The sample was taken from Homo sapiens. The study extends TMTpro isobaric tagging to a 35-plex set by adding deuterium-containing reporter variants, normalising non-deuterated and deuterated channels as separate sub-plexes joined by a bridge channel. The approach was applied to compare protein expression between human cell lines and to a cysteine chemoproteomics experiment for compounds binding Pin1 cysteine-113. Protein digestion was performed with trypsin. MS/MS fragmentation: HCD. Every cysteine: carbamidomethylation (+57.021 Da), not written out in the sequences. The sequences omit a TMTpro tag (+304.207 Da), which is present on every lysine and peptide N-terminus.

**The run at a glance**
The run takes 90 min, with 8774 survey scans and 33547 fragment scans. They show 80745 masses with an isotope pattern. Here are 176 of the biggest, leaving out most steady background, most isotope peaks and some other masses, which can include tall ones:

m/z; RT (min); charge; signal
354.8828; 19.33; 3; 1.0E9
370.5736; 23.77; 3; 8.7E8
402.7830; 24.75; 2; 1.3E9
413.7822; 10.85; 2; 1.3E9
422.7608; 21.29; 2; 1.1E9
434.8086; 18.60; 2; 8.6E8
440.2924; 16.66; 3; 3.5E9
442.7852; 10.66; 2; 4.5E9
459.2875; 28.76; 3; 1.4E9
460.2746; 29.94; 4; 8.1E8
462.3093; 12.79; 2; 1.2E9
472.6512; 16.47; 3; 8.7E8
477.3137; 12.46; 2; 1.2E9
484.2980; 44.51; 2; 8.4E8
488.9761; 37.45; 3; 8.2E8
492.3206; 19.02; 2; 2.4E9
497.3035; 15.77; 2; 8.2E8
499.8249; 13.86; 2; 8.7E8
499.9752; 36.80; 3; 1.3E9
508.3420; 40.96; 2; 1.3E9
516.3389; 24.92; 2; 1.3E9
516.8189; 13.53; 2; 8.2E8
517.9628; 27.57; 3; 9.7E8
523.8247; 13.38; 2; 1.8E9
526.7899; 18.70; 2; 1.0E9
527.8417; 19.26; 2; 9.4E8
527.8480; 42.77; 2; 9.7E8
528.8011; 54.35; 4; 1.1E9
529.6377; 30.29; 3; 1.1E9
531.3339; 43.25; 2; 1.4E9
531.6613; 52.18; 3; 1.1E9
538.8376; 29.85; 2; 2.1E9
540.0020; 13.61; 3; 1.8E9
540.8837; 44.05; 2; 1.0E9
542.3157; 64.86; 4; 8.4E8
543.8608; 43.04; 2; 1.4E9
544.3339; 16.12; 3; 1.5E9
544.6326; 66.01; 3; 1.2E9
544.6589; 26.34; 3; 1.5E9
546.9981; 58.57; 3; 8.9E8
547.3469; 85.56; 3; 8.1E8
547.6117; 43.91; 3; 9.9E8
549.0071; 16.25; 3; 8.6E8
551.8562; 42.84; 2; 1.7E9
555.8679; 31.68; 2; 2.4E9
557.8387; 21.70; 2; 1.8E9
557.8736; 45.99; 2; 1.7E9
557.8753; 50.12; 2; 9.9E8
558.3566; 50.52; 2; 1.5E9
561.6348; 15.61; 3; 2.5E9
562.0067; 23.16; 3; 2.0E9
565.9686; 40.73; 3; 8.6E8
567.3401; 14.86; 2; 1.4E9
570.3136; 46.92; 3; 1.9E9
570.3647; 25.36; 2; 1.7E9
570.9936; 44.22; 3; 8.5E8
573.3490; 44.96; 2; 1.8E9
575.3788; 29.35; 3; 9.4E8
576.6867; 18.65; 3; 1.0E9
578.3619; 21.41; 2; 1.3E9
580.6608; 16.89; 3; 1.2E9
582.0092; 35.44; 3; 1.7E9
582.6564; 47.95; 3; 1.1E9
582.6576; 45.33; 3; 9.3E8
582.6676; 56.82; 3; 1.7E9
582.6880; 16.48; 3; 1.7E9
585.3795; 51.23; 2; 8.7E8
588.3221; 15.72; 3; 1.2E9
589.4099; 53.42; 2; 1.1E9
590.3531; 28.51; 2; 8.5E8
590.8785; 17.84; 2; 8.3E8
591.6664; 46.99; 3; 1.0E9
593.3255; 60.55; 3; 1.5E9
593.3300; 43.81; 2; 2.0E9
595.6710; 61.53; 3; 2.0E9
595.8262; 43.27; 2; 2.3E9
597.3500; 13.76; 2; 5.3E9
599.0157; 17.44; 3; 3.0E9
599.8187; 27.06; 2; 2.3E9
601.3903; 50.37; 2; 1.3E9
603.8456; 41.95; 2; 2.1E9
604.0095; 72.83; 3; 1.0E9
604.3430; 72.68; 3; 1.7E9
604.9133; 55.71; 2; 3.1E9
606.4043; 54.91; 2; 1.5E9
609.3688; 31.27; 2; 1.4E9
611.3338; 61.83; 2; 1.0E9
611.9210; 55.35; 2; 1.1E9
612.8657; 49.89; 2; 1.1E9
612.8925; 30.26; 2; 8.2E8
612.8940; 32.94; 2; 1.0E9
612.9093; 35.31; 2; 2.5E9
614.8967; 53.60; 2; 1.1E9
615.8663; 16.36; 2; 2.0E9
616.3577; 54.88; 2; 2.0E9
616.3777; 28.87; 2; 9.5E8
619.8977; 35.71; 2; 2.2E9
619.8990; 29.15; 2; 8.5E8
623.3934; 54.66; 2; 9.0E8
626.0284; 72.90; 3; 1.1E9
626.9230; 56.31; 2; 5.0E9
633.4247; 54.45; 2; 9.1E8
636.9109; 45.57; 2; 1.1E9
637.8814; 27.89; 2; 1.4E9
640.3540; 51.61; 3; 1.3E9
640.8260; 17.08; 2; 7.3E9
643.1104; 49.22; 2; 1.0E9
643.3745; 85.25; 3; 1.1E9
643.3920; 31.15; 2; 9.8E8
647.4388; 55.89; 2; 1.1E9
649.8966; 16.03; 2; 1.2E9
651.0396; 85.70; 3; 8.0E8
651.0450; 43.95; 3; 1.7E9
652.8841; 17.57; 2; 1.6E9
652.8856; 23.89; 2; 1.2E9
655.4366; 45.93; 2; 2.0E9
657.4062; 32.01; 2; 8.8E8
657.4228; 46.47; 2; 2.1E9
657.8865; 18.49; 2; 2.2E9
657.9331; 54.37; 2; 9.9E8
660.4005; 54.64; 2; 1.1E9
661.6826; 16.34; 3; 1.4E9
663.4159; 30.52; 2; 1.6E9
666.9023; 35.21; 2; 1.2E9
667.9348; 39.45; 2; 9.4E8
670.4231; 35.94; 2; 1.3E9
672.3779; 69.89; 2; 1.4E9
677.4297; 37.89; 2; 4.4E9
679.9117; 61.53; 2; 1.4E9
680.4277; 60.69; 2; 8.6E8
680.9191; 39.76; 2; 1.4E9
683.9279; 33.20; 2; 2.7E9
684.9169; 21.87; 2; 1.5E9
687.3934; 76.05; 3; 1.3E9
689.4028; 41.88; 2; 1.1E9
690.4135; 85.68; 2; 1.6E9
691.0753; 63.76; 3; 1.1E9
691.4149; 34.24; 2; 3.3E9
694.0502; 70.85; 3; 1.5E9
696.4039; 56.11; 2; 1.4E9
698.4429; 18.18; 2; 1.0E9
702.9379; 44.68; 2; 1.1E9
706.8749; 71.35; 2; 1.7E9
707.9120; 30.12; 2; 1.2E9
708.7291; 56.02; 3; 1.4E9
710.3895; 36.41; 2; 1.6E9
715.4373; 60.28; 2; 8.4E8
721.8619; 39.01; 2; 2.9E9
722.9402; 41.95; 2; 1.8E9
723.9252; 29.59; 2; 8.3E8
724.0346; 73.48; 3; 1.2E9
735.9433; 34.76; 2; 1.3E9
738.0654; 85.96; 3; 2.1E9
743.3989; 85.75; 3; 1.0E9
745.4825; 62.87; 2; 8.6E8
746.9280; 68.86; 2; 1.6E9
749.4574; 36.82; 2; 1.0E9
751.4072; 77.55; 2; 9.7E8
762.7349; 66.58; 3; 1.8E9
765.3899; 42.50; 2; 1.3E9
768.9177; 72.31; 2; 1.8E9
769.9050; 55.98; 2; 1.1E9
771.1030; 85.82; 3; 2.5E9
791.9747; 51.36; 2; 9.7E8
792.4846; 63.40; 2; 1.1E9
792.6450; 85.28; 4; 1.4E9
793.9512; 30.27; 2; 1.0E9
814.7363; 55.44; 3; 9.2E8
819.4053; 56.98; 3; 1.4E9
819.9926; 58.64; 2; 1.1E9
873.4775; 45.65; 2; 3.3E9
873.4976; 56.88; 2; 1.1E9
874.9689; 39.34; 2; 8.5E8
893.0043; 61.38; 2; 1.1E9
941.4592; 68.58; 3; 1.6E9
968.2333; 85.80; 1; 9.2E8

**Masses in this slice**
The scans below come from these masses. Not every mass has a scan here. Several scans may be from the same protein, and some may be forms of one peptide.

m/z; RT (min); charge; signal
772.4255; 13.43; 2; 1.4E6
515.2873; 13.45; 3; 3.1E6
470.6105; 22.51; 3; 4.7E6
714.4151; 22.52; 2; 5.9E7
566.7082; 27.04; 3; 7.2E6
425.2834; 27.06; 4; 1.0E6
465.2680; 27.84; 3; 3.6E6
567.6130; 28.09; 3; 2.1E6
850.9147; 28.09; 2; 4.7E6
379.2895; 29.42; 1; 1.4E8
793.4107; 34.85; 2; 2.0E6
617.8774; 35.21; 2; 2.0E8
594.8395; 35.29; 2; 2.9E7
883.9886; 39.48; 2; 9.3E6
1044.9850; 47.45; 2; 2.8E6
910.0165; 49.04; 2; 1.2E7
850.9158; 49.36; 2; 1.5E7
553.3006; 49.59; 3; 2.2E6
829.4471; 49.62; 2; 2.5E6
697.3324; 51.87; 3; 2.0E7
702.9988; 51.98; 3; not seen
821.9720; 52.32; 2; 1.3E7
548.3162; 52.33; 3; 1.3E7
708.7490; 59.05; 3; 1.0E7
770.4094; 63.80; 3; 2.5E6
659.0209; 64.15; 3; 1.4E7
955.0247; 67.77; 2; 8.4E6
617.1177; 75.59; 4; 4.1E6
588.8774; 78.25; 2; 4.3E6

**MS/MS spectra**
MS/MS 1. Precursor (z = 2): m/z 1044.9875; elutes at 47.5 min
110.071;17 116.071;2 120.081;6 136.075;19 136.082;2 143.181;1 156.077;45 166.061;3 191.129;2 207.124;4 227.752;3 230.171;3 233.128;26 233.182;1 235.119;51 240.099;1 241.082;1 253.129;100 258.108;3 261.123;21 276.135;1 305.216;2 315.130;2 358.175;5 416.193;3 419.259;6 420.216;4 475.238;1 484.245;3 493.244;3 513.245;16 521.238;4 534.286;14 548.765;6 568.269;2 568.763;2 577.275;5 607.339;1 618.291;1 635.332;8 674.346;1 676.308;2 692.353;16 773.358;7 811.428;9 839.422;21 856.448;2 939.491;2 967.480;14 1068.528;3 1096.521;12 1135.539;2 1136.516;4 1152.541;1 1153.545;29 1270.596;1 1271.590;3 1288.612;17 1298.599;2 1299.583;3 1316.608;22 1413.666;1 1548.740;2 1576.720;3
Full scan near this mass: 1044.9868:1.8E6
Peak assignments:
m/z 110.07: Imm-H
m/z 120.08: Imm-F
m/z 136.08: Imm-Y
m/z 156.08: y1
m/z 233.13: int(YP-CO)
m/z 235.12: y2-H2O
m/z 240.10: int(QE-H2O)
m/z 253.13: y2
m/z 258.11: int(QE)
m/z 261.12: int(YP)
m/z 276.14: int(FQ)
m/z 305.22: intact tag
m/z 315.13: int(QEG)
m/z 358.18: int(PYP)
m/z 416.19: y3
m/z 419.26: b1
m/z 513.25: y4
m/z 521.24: int(YPYP)
m/z 534.29: b2
m/z 607.34: a3
m/z 618.29: int(PYPYP)
m/z 635.33: b3
m/z 674.35: b4-H2O
m/z 676.31: y5
m/z 692.35: b4
m/z 773.36: y6
m/z 811.43: a5
m/z 839.42: b5
m/z 939.49: a6
m/z 967.48: b6
m/z 1068.53: a7
m/z 1096.52: b7
m/z 1135.54: b8-H2O
m/z 1136.52: b8-NH3
m/z 1153.55: b8
m/z 1288.61: a9
m/z 1298.60: b9-H2O
m/z 1299.58: b9-NH3
m/z 1316.61: b9
m/z 1413.67: b10
m/z 1576.72: b11
Top hit: NDTGFQEGYPYPYPH
Certainty: 99%

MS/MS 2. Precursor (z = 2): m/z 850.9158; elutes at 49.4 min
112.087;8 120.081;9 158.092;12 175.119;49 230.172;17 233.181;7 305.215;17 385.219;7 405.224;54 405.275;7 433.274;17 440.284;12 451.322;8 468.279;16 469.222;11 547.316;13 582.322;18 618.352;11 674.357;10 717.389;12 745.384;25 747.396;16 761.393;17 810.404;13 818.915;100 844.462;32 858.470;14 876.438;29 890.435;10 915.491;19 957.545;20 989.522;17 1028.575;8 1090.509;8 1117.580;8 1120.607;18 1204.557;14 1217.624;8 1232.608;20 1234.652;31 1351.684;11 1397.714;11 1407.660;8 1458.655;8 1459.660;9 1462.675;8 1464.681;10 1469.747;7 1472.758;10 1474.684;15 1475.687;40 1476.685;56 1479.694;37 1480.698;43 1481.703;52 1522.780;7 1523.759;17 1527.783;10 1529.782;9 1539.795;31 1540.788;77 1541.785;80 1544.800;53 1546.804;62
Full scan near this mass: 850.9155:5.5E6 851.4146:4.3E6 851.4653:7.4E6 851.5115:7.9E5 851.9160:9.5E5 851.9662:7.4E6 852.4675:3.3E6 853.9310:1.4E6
Peak assignments:
m/z 112.09: Imm-R-NH3
m/z 120.08: Imm-F
m/z 158.09: y1-NH3
m/z 175.12: y1
m/z 305.22: intact tag
m/z 405.22: y3-CH4SO
m/z 405.28: a1
m/z 433.27: b1
m/z 469.22: y3
m/z 547.32: b2
m/z 618.35: b3
m/z 747.40: b4
m/z 761.39: y6-CH4SO
m/z 818.92: precursor-CH4SO++
m/z 876.44: b5
m/z 890.44: y7-CH4SO
m/z 989.52: b6
m/z 1090.51: y9-CH4SO
m/z 1117.58: b7
m/z 1204.56: y10-CH4SO
m/z 1232.61: b8
Top hit: QNAEELQDFM[Oxidation]R
Certainty: 99%
Probably mixed in: YNYIGLSQGNLR (2+), giving b2 582.32, y6 674.36, b3 745.38, y8 844.46, b4 858.47, b5 915.49, y9 957.55, b6 1028.58, y10 1120.61, y11 1234.65

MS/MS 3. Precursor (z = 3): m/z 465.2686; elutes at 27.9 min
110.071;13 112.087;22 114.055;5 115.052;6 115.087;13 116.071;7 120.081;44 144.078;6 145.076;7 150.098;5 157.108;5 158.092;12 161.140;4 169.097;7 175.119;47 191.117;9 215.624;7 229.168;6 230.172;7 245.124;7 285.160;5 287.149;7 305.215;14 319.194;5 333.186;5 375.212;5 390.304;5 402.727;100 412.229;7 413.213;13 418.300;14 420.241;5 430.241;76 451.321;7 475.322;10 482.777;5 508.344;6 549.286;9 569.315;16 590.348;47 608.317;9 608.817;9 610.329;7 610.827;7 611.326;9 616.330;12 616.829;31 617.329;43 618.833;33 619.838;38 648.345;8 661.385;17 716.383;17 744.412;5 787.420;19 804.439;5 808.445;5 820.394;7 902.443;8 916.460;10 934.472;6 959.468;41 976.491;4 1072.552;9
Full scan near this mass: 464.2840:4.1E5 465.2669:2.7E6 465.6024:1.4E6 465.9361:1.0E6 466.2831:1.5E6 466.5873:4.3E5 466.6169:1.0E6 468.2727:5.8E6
Peak assignments:
m/z 112.09: Imm-R-NH3
m/z 120.08: Imm-F
m/z 157.11: y1-H2O
m/z 158.09: y1-NH3
m/z 169.10: int(PA)
m/z 175.12: y1
m/z 215.62: y4++
m/z 245.12: y2-NH3
m/z 285.16: y5-NH3++
m/z 305.22: intact tag
m/z 333.19: y3
m/z 375.21: int(AFR)
m/z 390.30: a1
m/z 402.73: y7++
m/z 412.23: y4-H2O
m/z 413.21: y4-NH3
m/z 418.30: b1
m/z 430.24: y4
m/z 475.32: b2
m/z 482.78: b6++
m/z 569.32: y5-NH3
m/z 590.35: b3
m/z 661.39: b4
m/z 716.38: y6-NH3
m/z 787.42: y7-NH3
m/z 804.44: y7
m/z 808.45: b5
m/z 902.44: y8-NH3
m/z 959.47: y9-NH3
m/z 976.49: y9
Top hit: LGDAFRPASR
Certainty: 99%

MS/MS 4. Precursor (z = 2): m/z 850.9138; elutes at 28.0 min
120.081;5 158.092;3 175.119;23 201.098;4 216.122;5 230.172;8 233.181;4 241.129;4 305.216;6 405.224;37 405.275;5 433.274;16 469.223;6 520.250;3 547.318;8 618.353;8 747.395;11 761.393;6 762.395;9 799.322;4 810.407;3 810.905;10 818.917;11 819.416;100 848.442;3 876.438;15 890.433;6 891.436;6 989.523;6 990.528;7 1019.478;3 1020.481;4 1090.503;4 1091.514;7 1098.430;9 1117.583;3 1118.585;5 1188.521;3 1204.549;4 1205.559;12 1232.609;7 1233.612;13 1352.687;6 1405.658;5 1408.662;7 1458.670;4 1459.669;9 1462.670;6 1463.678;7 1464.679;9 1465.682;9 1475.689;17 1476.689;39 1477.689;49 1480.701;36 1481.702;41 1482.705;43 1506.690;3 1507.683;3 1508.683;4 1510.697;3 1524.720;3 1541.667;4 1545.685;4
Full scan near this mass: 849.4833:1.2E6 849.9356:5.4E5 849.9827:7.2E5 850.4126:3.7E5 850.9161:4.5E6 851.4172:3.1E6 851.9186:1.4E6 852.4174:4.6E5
Same precursor as scan 2, but 21 min earlier. Recurring here: that scan's b3, b4, b5, b6, b7, b8, y1 and y3.
Peak assignments:
m/z 120.08: Imm-F
m/z 158.09: y1-NH3
m/z 175.12: y1
m/z 305.22: intact tag
m/z 405.22: y3-CH4SO
m/z 405.28: a1
m/z 433.27: b1
m/z 469.22: y3
m/z 520.25: y4-CH4SO
m/z 547.32: b2
m/z 618.35: b3
m/z 747.40: b4
m/z 761.39: y6-CH4SO
m/z 818.92: precursor-CH4SO++
m/z 848.44: a5
m/z 876.44: b5
m/z 890.43: y7-CH4SO
m/z 891.44: y7-CH4SO 13C
m/z 989.52: b6
m/z 990.53: b6 13C
m/z 1019.48: y8-CH4SO
m/z 1117.58: b7
m/z 1118.59: b7 13C
m/z 1232.61: b8
Top hit: QNAEELQDFM[Oxidation]R
Certainty: 99%

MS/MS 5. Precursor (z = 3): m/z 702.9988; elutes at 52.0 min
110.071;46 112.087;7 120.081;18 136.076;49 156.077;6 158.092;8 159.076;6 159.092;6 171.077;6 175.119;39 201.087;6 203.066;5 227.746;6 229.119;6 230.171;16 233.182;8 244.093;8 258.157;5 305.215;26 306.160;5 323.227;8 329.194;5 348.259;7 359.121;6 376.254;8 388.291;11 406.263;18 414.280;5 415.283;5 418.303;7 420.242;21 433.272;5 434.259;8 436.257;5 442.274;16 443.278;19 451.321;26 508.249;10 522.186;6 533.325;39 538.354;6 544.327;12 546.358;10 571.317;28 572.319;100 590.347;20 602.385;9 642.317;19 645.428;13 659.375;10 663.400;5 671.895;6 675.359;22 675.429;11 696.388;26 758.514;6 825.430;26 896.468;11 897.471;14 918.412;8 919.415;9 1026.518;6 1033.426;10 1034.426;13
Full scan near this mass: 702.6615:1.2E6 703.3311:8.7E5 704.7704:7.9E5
Peak assignments:
m/z 110.07: Imm-H
m/z 112.09: Imm-R-NH3
m/z 136.08: Imm-Y
m/z 158.09: y1-NH3
m/z 175.12: y1
m/z 258.16: y2-CH4SO
m/z 305.22: intact tag
m/z 420.24: b1
m/z 508.25: y4-CH4SO
m/z 533.33: b2
m/z 696.39: b3
m/z 825.43: b4
m/z 896.47: b5
m/z 897.47: b5 13C
m/z 918.41: y8-CH4SO
m/z 919.42: y8-CH4SO 13C
m/z 1033.43: y9-CH4SO
m/z 1034.43: y9-CH4SO 13C
Top hit: DLYEAIDSEGHSYM[Oxidation]R picked at isotope +1
Certainty: 60%

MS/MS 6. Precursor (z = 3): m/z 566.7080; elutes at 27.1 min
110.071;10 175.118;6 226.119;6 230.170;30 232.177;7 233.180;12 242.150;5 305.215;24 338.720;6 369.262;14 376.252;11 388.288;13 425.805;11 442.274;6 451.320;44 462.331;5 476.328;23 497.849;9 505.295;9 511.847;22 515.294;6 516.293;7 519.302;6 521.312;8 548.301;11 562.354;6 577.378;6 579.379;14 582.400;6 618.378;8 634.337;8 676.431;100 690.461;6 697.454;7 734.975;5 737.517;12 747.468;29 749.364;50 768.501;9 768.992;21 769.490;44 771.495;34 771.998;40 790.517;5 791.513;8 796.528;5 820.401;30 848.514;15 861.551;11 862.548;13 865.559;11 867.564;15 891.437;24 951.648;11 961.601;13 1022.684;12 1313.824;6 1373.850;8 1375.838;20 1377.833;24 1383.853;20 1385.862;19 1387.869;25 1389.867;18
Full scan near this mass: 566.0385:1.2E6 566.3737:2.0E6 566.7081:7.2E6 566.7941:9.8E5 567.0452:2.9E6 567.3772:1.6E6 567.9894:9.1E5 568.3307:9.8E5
Peak assignments:
m/z 305.22: intact tag
m/z 338.72: y3++
m/z 369.26: b1++
m/z 425.81: b2++
m/z 451.32: y1
m/z 476.33: b3++
m/z 511.85: b4++
m/z 562.35: y2-NH3
m/z 579.38: y2
m/z 676.43: y3
m/z 737.52: b1
m/z 747.47: y4
m/z 848.51: y5
m/z 951.65: b3
m/z 961.60: y6
m/z 1022.68: b4
Top hit: KLTAPQK
Certainty: 99%

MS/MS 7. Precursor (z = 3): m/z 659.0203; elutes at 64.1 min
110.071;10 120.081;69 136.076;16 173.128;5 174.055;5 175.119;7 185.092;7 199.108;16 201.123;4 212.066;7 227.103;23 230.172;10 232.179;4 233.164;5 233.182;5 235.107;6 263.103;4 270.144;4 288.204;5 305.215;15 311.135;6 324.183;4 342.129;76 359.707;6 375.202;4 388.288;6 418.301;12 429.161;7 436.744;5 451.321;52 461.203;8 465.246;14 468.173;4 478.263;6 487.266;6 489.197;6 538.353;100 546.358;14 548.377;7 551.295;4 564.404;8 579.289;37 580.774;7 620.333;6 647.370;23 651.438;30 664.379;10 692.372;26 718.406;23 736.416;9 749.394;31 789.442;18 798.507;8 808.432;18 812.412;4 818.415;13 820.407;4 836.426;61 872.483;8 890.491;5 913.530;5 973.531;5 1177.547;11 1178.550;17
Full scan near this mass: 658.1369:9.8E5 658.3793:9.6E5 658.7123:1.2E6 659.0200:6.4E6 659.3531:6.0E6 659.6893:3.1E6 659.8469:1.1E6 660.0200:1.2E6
Peak assignments:
m/z 120.08: Imm-F
m/z 173.13: int(LS-CO)
m/z 185.09: int(SP)
m/z 199.11: int(PE-CO)
m/z 201.12: int(LS)
m/z 227.10: int(PE)
m/z 235.11: int(DF-CO)
m/z 263.10: int(DF)
m/z 305.22: intact tag
m/z 342.13: int(PED)
m/z 429.16: int(SPED)
m/z 451.32: y1
m/z 465.25: b1
m/z 489.20: int(PEDF)
m/z 538.35: y2
m/z 551.30: a2
m/z 579.29: b2
m/z 651.44: y3
m/z 664.38: a3
m/z 692.37: b3
m/z 749.39: b4
m/z 798.51: y4
m/z 808.43: a5
m/z 818.42: b5-H2O
m/z 836.43: b5
m/z 913.53: y5
m/z 1177.55: b8
Top hit: CNLGSPEDFLSK
Certainty: 99%

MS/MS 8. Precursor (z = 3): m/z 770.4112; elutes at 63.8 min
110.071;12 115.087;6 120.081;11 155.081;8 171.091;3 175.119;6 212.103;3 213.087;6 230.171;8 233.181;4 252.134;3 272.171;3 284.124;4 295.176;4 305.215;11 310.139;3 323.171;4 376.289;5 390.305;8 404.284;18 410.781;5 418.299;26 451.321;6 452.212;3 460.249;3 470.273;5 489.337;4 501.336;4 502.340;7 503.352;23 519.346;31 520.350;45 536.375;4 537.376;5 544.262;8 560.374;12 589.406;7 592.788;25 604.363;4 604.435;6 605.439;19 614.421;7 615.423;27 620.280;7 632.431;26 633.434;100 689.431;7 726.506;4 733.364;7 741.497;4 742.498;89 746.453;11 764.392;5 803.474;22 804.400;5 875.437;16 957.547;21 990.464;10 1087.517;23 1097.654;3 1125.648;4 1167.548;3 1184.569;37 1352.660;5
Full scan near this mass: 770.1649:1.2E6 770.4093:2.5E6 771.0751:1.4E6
Peak assignments:
m/z 175.12: y1
m/z 212.10: int(GGP)
m/z 252.13: int(PGP)
m/z 272.17: y2
m/z 284.12: int(PDA)
m/z 305.22: intact tag
m/z 310.14: int(PPD)
m/z 323.17: int(PGPA)
m/z 376.29: a1
m/z 404.28: b1
m/z 452.21: int(PPDAA)
m/z 460.25: y4
m/z 503.35: b2
m/z 544.26: y10++
m/z 592.79: y11++
m/z 620.28: y5
m/z 689.43: b3
m/z 733.36: y6
m/z 746.45: b4
m/z 803.47: b5
m/z 804.40: y7
m/z 875.44: y8
m/z 957.55: b7
m/z 990.46: y9
m/z 1087.52: y10
m/z 1167.55: y11-NH3
m/z 1184.57: y11
m/z 1352.66: y13
Top hit: VVWGGPGPAPPDAALCTSPR
Certainty: 90%

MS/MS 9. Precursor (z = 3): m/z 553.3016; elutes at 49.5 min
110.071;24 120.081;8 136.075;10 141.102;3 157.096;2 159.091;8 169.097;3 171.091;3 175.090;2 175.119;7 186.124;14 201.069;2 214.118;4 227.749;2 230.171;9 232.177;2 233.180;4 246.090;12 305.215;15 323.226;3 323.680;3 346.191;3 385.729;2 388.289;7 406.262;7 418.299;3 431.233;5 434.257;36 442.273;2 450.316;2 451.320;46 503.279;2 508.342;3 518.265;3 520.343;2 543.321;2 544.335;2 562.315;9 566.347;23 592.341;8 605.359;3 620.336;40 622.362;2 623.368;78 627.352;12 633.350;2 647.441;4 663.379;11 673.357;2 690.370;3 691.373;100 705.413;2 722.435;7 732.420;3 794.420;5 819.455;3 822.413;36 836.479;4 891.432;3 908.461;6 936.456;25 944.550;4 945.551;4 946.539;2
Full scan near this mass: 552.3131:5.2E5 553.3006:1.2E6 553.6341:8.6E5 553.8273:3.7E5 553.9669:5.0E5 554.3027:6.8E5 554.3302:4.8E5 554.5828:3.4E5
Peak assignments:
m/z 157.10: int(VG)
m/z 159.09: Imm-W
m/z 186.12: int(NV-CO)
m/z 214.12: int(NV)
m/z 246.09: int(MN)
m/z 305.22: intact tag
m/z 406.26: a1
m/z 434.26: b1
m/z 451.32: y1
m/z 566.35: y2
m/z 592.34: a2
m/z 605.36: y3-H2O
m/z 620.34: b2
m/z 623.37: y3
m/z 663.38: a3
m/z 673.36: b3-H2O
m/z 691.37: b3
m/z 705.41: y4-NH3
m/z 722.44: y4
m/z 794.42: a4
m/z 819.46: y5-NH3
m/z 822.41: b4
m/z 836.48: y5
m/z 908.46: a5
m/z 936.46: b5
Top hit: EWAMNVGDK
Certainty: 99%

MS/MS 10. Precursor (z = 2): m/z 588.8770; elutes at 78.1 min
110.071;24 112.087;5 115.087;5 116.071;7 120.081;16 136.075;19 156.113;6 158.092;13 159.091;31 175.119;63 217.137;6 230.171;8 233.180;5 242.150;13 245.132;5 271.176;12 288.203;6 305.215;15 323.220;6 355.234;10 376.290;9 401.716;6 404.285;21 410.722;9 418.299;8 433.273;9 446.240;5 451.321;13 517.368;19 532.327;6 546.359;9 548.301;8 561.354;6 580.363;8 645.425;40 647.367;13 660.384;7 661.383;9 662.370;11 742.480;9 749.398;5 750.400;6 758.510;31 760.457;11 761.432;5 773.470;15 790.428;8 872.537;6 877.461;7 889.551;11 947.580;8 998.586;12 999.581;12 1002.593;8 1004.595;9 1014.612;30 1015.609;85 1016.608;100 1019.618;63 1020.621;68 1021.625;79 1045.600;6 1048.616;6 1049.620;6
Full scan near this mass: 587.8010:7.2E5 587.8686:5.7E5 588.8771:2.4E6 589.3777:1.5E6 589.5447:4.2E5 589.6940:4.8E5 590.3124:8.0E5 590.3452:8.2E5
Peak assignments:
m/z 112.09: Imm-R-NH3
m/z 158.09: y1-NH3
m/z 175.12: y1
m/z 271.18: y2-NH3
m/z 288.20: y2
m/z 305.22: intact tag
m/z 355.23: int(LQL)
m/z 376.29: a1
m/z 404.29: b1
m/z 517.37: b2
m/z 532.33: y4
m/z 580.36: precursor-NH3++
m/z 645.43: b3
m/z 660.38: y5
m/z 758.51: b4
m/z 773.47: y6
m/z 889.55: b5
Top hit: VLQLMLR
Certainty: 99%

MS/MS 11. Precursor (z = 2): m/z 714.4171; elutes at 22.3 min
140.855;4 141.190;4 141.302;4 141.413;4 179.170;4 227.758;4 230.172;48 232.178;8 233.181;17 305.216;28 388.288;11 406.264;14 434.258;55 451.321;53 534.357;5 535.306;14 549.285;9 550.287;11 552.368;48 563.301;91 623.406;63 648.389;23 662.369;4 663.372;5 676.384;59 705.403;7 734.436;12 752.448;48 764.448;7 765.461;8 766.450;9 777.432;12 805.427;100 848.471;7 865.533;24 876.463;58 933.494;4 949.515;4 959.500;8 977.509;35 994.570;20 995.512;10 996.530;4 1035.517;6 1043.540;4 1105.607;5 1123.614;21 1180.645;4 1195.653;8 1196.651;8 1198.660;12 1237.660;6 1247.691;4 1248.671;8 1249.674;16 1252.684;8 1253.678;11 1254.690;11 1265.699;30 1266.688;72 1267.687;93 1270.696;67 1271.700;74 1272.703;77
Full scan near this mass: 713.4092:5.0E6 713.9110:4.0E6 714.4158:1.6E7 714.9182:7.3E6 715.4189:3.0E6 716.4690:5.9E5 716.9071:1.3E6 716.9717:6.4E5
Peak assignments:
m/z 305.22: intact tag
m/z 406.26: a1
m/z 434.26: b1
m/z 451.32: y1
m/z 534.36: y2-H2O
m/z 535.31: a2
m/z 552.37: y2
m/z 563.30: b2
m/z 623.41: y3
m/z 648.39: a3
m/z 676.38: b3
m/z 734.44: y4-H2O
m/z 752.45: y4
m/z 777.43: a4
m/z 805.43: b4
m/z 848.47: a5
m/z 865.53: y5
m/z 876.46: b5
m/z 949.52: a6
m/z 959.50: b6-H2O
m/z 977.51: b6
m/z 994.57: y6
Top hit: EEIEATK
Certainty: 90%
Not ruled out: EELEATK 10%
Leucine and isoleucine cannot be told apart here.

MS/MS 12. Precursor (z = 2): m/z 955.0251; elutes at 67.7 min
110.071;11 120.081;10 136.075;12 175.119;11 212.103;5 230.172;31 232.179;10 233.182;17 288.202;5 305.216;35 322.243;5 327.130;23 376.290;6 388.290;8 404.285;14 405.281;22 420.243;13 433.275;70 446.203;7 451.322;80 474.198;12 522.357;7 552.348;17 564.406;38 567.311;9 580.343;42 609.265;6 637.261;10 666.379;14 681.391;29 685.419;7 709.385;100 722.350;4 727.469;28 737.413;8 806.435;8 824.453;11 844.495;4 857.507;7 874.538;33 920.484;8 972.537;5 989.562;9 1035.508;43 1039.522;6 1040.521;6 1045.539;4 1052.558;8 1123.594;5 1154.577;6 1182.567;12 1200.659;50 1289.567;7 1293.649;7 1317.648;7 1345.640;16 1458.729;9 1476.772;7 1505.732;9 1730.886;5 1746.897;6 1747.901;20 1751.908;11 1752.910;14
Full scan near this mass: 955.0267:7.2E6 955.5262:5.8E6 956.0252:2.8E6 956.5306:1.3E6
Peak assignments:
m/z 120.08: Imm-F
m/z 136.08: Imm-Y
m/z 212.10: int(PN)
m/z 305.22: intact tag
m/z 327.13: int(PND)
m/z 405.28: a1
m/z 433.28: b1
m/z 451.32: y1
m/z 474.20: int(PNDF)
m/z 552.35: a2
m/z 564.41: y2
m/z 580.34: b2
m/z 637.26: int(PNDFY)
m/z 681.39: a3
m/z 709.39: b3
m/z 727.47: y3
m/z 806.44: b4
m/z 857.51: y4-NH3
m/z 874.54: y4
m/z 920.48: b5
m/z 972.54: y5-NH3
m/z 989.56: y5
m/z 1035.51: b6
m/z 1154.58: a7
m/z 1182.57: b7
m/z 1200.66: y7
m/z 1317.65: a8
m/z 1345.64: b8
m/z 1458.73: b9
m/z 1476.77: y9
Top hit: QFEPNDFYLK
Certainty: 99%
Probably mixed in: DFVASIDATYAK (2+), giving y2 522.36, b2 567.31, b3 666.38, y3 685.42, b4 737.41, b5 824.45, b7 1052.56, b8 1123.59

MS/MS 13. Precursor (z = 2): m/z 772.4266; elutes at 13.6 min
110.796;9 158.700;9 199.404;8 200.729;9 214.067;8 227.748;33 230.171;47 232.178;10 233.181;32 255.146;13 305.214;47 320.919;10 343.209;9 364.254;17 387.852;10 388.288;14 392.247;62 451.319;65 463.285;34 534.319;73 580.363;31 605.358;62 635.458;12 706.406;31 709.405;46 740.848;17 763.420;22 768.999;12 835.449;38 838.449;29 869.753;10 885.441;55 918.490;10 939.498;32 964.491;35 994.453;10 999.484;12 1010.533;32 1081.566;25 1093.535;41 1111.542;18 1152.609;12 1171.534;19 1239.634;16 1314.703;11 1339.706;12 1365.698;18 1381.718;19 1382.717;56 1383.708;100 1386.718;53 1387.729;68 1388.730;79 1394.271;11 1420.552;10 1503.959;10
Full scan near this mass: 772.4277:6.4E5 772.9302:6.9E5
Peak assignments:
m/z 305.21: intact tag
m/z 364.25: a1
m/z 392.25: b1
m/z 451.32: y1
m/z 463.29: b2
m/z 534.32: b3
m/z 580.36: y2
m/z 605.36: b4
m/z 706.41: b5
m/z 709.41: y3
m/z 763.42: precursor-H2O++
m/z 835.45: b6
m/z 838.45: y4
m/z 939.50: y5
m/z 964.49: b7
m/z 1010.53: y6
m/z 1081.57: y7
m/z 1093.54: b8
m/z 1152.61: y8
Top hit: SAAATEEEK
Certainty: 99%

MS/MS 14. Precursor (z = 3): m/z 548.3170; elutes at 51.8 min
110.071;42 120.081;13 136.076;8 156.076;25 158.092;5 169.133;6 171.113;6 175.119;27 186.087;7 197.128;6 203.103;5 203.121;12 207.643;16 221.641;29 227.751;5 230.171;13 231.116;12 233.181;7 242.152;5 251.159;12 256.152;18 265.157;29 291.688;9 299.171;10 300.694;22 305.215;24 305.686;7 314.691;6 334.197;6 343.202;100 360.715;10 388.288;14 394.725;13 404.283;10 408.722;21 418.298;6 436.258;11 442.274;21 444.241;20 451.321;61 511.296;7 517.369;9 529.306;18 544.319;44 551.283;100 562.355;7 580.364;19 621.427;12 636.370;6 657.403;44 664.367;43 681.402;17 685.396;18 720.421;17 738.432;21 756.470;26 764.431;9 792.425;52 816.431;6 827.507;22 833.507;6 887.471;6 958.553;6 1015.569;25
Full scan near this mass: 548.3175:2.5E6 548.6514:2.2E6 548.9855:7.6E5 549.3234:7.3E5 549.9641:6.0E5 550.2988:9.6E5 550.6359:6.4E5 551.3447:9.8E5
Peak assignments:
m/z 110.07: Imm-H
m/z 158.09: y1-NH3
m/z 171.11: int(AV)
m/z 175.12: y1
m/z 186.09: int(GQ)
m/z 221.64: b1++
m/z 242.15: int(QL)
m/z 256.15: b2-H2O++
m/z 265.16: b2++
m/z 299.17: int(LGQ)
m/z 305.22: intact tag
m/z 305.69: b3-H2O++
m/z 314.69: b3++
m/z 334.20: b4-H2O++
m/z 343.20: b4++
m/z 408.72: b5++
m/z 442.27: b1
m/z 444.24: b6++
m/z 511.30: b2-H2O
m/z 529.31: b2
m/z 544.32: y5
m/z 657.40: y6
m/z 685.40: b4
m/z 756.47: y7
m/z 816.43: b5
m/z 827.51: y8
m/z 887.47: b6
m/z 958.55: y9
m/z 1015.57: y10
Top hit: HSVGMAVLGQLAR
Certainty: 99%

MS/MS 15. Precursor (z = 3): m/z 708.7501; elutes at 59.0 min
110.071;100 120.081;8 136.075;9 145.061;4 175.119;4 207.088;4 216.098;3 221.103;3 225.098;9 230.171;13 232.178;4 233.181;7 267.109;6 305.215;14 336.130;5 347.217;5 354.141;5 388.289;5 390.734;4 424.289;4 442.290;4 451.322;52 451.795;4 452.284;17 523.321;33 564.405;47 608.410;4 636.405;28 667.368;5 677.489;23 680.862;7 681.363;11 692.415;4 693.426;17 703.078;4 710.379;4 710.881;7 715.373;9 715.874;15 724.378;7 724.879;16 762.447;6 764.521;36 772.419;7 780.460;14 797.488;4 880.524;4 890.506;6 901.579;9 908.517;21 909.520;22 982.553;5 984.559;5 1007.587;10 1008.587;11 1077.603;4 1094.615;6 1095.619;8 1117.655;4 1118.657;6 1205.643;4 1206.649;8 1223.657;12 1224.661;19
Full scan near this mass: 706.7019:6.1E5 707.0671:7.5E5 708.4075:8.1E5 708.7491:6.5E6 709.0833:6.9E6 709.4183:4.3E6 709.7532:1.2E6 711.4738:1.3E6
Peak assignments:
m/z 110.07: Imm-H
m/z 120.08: Imm-F
m/z 145.06: int(GS)
m/z 207.09: int(HS-H2O)
m/z 216.10: int(SQ)
m/z 225.10: int(HS)
m/z 267.11: int(EH)
m/z 305.22: intact tag
m/z 336.13: int(SEH-H2O)
m/z 354.14: int(SEH)
m/z 424.29: a1
m/z 442.29: y5-H2O++
m/z 451.32: y1
m/z 452.28: b1
m/z 523.32: b2
m/z 564.41: y2
m/z 608.41: a3
m/z 636.41: b3
m/z 677.49: y3
m/z 680.86: b10++
m/z 681.36: b10++ 13C
m/z 693.43: b4
m/z 703.08: precursor-NH3+++
m/z 715.37: b11-H2O++
m/z 715.87: b11-H2O++ 13C
m/z 724.38: b11++
m/z 762.45: b5-H2O
m/z 764.52: y4
m/z 780.46: b5
m/z 880.52: a6
m/z 890.51: b6-H2O
m/z 901.58: y5
m/z 908.52: b6
m/z 909.52: b6 13C
m/z 1007.59: b7
m/z 1008.59: b7 13C
m/z 1094.62: b8
m/z 1095.62: b8 13C
m/z 1117.66: y7
m/z 1118.66: y7 13C
m/z 1205.64: b9-H2O
m/z 1223.66: b9
Top hit: FAIGSQVSEHSIIK
Certainty: 99%

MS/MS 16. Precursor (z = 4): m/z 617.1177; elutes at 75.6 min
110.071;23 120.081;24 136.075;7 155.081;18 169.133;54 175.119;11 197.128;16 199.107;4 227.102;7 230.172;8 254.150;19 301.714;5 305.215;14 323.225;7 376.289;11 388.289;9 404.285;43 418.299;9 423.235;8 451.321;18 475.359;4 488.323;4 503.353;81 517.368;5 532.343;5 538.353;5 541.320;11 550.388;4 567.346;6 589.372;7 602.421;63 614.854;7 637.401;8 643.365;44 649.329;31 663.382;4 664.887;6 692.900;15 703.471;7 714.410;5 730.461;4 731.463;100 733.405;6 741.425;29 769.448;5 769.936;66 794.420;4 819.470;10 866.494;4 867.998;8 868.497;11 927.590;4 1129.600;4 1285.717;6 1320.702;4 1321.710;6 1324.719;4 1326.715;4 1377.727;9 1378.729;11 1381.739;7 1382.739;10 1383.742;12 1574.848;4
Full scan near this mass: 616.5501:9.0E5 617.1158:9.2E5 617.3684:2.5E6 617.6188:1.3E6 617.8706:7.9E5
Peak assignments:
m/z 120.08: Imm-F
m/z 155.08: int(GP)
m/z 169.13: int(PV-CO)
m/z 175.12: y1
m/z 197.13: int(PV)
m/z 199.11: int(EP-CO)
m/z 227.10: int(EP)
m/z 254.15: int(PVG)
m/z 305.22: intact tag
m/z 376.29: a1
m/z 404.29: b1
m/z 423.24: y3
m/z 475.36: a2
m/z 503.35: b2
m/z 541.32: y6++
m/z 602.42: b3
m/z 614.85: y7++
m/z 637.40: int(GFK)
m/z 643.37: y8++
m/z 649.33: y5
m/z 692.90: y9++
m/z 703.47: a4
m/z 731.46: b4
m/z 741.43: y10++
m/z 769.94: y11++
m/z 819.47: y12++
m/z 868.00: y13++
m/z 868.50: y13++ 13C
m/z 927.59: b6
m/z 1285.72: y8
Top hit: VVVEPVGPVGFKPETFR
Certainty: 99%

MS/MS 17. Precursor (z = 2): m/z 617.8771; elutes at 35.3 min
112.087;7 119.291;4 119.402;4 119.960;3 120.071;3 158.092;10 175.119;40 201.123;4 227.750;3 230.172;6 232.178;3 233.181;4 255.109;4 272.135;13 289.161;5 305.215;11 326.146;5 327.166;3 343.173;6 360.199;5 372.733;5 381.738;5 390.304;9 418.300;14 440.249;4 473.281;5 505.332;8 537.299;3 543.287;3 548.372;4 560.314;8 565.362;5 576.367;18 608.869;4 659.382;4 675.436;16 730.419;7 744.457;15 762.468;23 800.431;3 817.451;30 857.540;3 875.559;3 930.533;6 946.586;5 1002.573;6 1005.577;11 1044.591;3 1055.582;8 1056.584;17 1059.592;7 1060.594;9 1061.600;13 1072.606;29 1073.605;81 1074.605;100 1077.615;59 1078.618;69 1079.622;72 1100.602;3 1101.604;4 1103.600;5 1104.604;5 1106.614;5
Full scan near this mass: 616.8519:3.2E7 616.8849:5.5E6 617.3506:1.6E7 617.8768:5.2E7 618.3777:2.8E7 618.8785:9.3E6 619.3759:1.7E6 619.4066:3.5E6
Peak assignments:
m/z 112.09: Imm-R-NH3
m/z 158.09: y1-NH3
m/z 175.12: y1
m/z 272.14: y2-NH3
m/z 289.16: y2
m/z 305.22: intact tag
m/z 343.17: y3-NH3
m/z 360.20: y3
m/z 390.30: a1
m/z 418.30: b1
m/z 473.28: y4
m/z 505.33: b2
m/z 543.29: y5-NH3
m/z 548.37: a3
m/z 560.31: y5
m/z 576.37: b3
m/z 608.87: precursor-H2O++
m/z 659.38: y6
m/z 675.44: b4
m/z 730.42: y7
m/z 744.46: b5-H2O
m/z 762.47: b5
m/z 800.43: y8-NH3
m/z 817.45: y8
m/z 857.54: b6-H2O
m/z 875.56: b6
m/z 946.59: b7
Top hit: ISAVSLANR
Certainty: 99%

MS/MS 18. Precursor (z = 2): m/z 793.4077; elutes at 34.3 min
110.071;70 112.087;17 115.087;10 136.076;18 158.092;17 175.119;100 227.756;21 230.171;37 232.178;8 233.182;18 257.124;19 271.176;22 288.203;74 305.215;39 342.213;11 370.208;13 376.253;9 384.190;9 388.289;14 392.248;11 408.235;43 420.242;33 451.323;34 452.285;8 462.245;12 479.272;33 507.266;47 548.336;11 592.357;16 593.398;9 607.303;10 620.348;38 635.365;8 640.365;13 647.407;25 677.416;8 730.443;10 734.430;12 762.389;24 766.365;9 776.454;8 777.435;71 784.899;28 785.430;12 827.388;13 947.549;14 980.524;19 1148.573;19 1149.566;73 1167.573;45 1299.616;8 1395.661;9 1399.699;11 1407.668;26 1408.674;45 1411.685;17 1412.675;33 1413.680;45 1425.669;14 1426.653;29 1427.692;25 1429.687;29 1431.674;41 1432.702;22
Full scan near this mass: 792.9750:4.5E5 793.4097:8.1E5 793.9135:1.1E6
Peak assignments: none made
Top hit: unidentified

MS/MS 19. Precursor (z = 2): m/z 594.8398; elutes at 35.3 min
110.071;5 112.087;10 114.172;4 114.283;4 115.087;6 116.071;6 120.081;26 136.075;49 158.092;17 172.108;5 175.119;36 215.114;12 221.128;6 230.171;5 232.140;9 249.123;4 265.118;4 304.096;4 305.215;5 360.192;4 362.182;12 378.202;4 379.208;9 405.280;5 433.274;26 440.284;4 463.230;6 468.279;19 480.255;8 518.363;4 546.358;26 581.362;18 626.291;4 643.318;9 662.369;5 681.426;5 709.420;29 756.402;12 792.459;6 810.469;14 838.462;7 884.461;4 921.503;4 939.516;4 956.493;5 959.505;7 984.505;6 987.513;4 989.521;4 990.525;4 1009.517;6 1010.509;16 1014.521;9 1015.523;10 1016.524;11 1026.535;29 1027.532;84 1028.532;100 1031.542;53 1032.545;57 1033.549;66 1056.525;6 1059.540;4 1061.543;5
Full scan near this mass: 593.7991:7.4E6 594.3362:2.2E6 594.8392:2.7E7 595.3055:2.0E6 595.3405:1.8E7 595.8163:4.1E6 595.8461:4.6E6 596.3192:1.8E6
Peak assignments:
m/z 112.09: Imm-R-NH3
m/z 120.08: Imm-F
m/z 136.08: Imm-Y
m/z 158.09: y1-NH3
m/z 175.12: y1
m/z 215.11: y2-NH3
m/z 232.14: y2
m/z 305.22: intact tag
m/z 360.19: int(LYT-H2O)
m/z 362.18: y3-NH3
m/z 378.20: int(LYT)
m/z 379.21: y3
m/z 405.28: a1
m/z 433.27: b1
m/z 463.23: y4-NH3
m/z 480.26: y4
m/z 518.36: a2
m/z 546.36: b2
m/z 626.29: y5-NH3
m/z 643.32: y5
m/z 681.43: a3
m/z 709.42: b3
m/z 756.40: y6
m/z 792.46: b4-H2O
m/z 810.47: b4
m/z 939.52: b5-H2O
Top hit: QLYTFGR
Certainty: 99%

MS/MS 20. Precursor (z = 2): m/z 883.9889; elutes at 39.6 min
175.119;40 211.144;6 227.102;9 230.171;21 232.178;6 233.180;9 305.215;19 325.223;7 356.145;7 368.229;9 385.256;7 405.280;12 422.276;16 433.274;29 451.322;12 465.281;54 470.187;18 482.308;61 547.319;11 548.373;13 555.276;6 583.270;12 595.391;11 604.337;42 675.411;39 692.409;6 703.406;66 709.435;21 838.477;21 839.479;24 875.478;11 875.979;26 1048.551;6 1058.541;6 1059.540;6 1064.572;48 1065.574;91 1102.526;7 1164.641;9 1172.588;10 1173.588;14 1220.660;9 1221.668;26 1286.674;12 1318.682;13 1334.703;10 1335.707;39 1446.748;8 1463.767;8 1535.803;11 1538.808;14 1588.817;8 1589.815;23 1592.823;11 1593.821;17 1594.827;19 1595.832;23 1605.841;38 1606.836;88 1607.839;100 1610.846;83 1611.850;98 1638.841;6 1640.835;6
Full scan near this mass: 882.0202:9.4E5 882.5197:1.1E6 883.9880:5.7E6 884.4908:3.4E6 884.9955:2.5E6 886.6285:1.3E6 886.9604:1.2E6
Peak assignments:
m/z 175.12: y1
m/z 305.22: intact tag
m/z 356.15: int(PEE)
m/z 368.23: y3-NH3
m/z 385.26: y3
m/z 405.28: a1
m/z 433.27: b1
m/z 465.28: y4-NH3
m/z 470.19: int(PEEN)
m/z 482.31: y4
m/z 547.32: b2
m/z 583.27: int(PEENL)
m/z 595.39: y5
m/z 604.34: b3
m/z 675.41: a4
m/z 692.41: y6-NH3
m/z 703.41: b4
m/z 709.44: y6
m/z 838.48: y7
m/z 875.48: precursor-NH3++
m/z 1058.54: b7
m/z 1059.54: b7 13C
m/z 1064.57: y9
m/z 1172.59: b8
m/z 1173.59: b8 13C
m/z 1220.66: y11
m/z 1334.70: y12
Top hit: QNGVPEENLPPIR
Certainty: 99%

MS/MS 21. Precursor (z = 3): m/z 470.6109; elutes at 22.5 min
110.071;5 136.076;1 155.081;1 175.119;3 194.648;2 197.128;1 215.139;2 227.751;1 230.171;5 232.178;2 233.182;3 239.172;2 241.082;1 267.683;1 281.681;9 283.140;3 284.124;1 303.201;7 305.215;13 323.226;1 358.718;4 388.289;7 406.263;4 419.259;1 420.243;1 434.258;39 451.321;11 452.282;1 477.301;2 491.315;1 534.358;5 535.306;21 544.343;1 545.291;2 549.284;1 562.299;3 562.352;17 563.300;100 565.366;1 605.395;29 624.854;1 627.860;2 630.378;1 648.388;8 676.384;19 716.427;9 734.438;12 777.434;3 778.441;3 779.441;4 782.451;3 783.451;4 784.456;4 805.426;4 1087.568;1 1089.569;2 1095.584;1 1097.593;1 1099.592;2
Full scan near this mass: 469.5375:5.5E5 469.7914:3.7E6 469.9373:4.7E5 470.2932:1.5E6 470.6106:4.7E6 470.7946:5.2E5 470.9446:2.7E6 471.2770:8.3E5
Compared with scan 11, the neutral mass is about 18.01 Da lighter. The peaks in common include scan 11's b1, b2, b3, b4 and y1. Shifted by that mass: scan 11's y2 to 534.36, y3 to 605.40, y4 to 734.44.
Peak assignments:
m/z 155.08: int(AT[Dehydrated])
m/z 267.68: y2++
m/z 284.12: int(EAT[Dehydrated])
m/z 303.20: y3++
m/z 305.22: intact tag
m/z 358.72: y4-H2O++
m/z 406.26: a1
m/z 434.26: b1
m/z 451.32: y1
m/z 534.36: y2
m/z 535.31: a2
m/z 545.29: b2-H2O
m/z 563.30: b2
m/z 605.40: y3
m/z 648.39: a3
m/z 676.38: b3
m/z 716.43: y4-H2O
m/z 734.44: y4
m/z 777.43: a4
m/z 805.43: b4
Top hit: EEIEAT[Dehydrated]K
Certainty: 85%
Not ruled out: EELEAT[Dehydrated]K 5%
Leucine and isoleucine cannot be told apart here.

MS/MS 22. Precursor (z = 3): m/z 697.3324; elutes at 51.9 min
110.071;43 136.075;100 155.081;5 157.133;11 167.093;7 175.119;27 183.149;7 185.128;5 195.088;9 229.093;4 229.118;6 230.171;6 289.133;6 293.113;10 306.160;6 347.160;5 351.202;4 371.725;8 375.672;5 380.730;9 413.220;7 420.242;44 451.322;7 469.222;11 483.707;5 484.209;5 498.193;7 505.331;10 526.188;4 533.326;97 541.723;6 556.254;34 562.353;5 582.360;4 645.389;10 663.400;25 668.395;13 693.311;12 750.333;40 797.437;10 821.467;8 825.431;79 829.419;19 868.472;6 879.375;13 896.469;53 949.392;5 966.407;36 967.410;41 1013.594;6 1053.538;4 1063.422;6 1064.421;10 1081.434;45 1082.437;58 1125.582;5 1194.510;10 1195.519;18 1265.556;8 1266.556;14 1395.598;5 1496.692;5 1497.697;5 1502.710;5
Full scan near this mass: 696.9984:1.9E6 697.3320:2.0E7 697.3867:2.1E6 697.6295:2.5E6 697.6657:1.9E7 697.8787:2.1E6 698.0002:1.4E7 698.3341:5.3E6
Peak assignments:
m/z 110.07: Imm-H
m/z 136.08: Imm-Y
m/z 157.13: int(AI-CO)
m/z 167.09: int(GH-CO)
m/z 175.12: y1
m/z 185.13: int(AI)
m/z 195.09: int(GH)
m/z 229.12: int(ID)
m/z 289.13: y2-NH3
m/z 293.11: int(YE)
m/z 306.16: y2
m/z 347.16: y5++
m/z 375.67: y6++
m/z 420.24: b1
m/z 469.22: y3
m/z 483.71: y8++
m/z 484.21: y8++ 13C
m/z 505.33: a2
m/z 533.33: b2
m/z 556.25: y4
m/z 668.40: a3
m/z 693.31: y5
m/z 750.33: y6
m/z 797.44: a4
m/z 825.43: b4
m/z 868.47: a5
m/z 879.38: y7
m/z 896.47: b5
m/z 966.41: y8
m/z 967.41: y8 13C
m/z 1063.42: y9-H2O
m/z 1081.43: y9
m/z 1082.44: y9 13C
m/z 1194.51: y10
m/z 1265.56: y11
Top hit: DLYEAIDSEGHSYMR
Certainty: 99%

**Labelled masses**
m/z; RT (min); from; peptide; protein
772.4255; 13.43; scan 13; SAAATEEEK; DHX29
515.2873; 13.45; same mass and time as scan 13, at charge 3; SAAATEEEK; DHX29
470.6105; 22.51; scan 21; EEIEAT[Dehydrated]K; MRPL37 (or a close relative)
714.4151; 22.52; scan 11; EEIEATK; MRPL37 (or a close relative)
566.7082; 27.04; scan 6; KLTAPQK; TFIP11
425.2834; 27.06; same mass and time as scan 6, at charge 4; KLTAPQK; TFIP11
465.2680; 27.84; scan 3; LGDAFRPASR; SHROOM1
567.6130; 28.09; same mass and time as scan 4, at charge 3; QNAEELQDFM[Oxidation]R; RPAP3
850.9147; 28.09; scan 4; QNAEELQDFM[Oxidation]R; RPAP3
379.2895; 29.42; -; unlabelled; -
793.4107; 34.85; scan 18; unlabelled; -
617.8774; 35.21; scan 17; ISAVSLANR; DHX29
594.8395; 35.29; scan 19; QLYTFGR; TFIP11
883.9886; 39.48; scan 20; QNGVPEENLPPIR; RPAP3
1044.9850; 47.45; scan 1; NDTGFQEGYPYPYPH; MRPL37
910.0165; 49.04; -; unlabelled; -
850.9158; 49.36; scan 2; QNAEELQDFM[Oxidation]R; RPAP3
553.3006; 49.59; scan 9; EWAMNVGDK; COMT
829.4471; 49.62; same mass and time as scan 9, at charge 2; EWAMNVGDK; COMT
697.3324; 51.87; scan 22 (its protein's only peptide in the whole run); DLYEAIDSEGHSYMR; SMIM8 (rests on one peptide)
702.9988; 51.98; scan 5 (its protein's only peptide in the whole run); DLYEAIDSEGHSYM[Oxidation]R picked at isotope +1 (uncertain); SMIM8, if the peptide is right (rests on one peptide)
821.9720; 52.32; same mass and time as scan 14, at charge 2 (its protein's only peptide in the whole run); HSVGMAVLGQLAR; PTRH1 (rests on one peptide)
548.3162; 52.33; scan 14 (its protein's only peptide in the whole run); HSVGMAVLGQLAR; PTRH1 (rests on one peptide)
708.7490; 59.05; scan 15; FAIGSQVSEHSIIK; MCM5
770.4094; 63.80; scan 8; VVWGGPGPAPPDAALCTSPR; SHROOM1
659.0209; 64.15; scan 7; CNLGSPEDFLSK; DHX29
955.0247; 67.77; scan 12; QFEPNDFYLK; ADNP
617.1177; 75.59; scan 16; VVVEPVGPVGFKPETFR; MRPL37
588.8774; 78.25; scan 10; VLQLMLR; MCM5

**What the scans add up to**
- Scans 1, 11, 16 and 21: 3 peptides of Large ribosomal subunit protein mL37 (MRPL37, Q9BZE1). These scans cover residues 243-249, 275-289 and 396-412 of its 423 residues. 1 of the peptides could also come from a close relative.
- Scans 2, 4 and 20: 2 peptides of RNA polymerase II-associated protein 3 (RPAP3, Q9H6T3). These scans cover residues 16-26 and 45-57 of its 665 residues.
- Scans 3 and 8: 2 peptides of Protein Shroom1 (SHROOM1, Q2M3G4). These scans cover residues 65-84 and 294-303 of its 852 residues.
- Scans 6 and 19: 2 peptides of Tuftelin-interacting protein 11 (TFIP11, Q9UBB9). These scans cover residues 255-261 and 800-806 of its 837 residues.
- Scans 7, 13 and 17: 3 peptides of ATP-dependent RNA helicase DHX29 (DHX29, Q7Z478). These scans cover residues 347-355, 633-641 and 1025-1036 of its 1369 residues.
- Scans 10 and 15: 2 peptides of DNA replication licensing factor MCM5 (MCM5, P33992). These scans cover residues 683-696 and 711-717 of its 734 residues.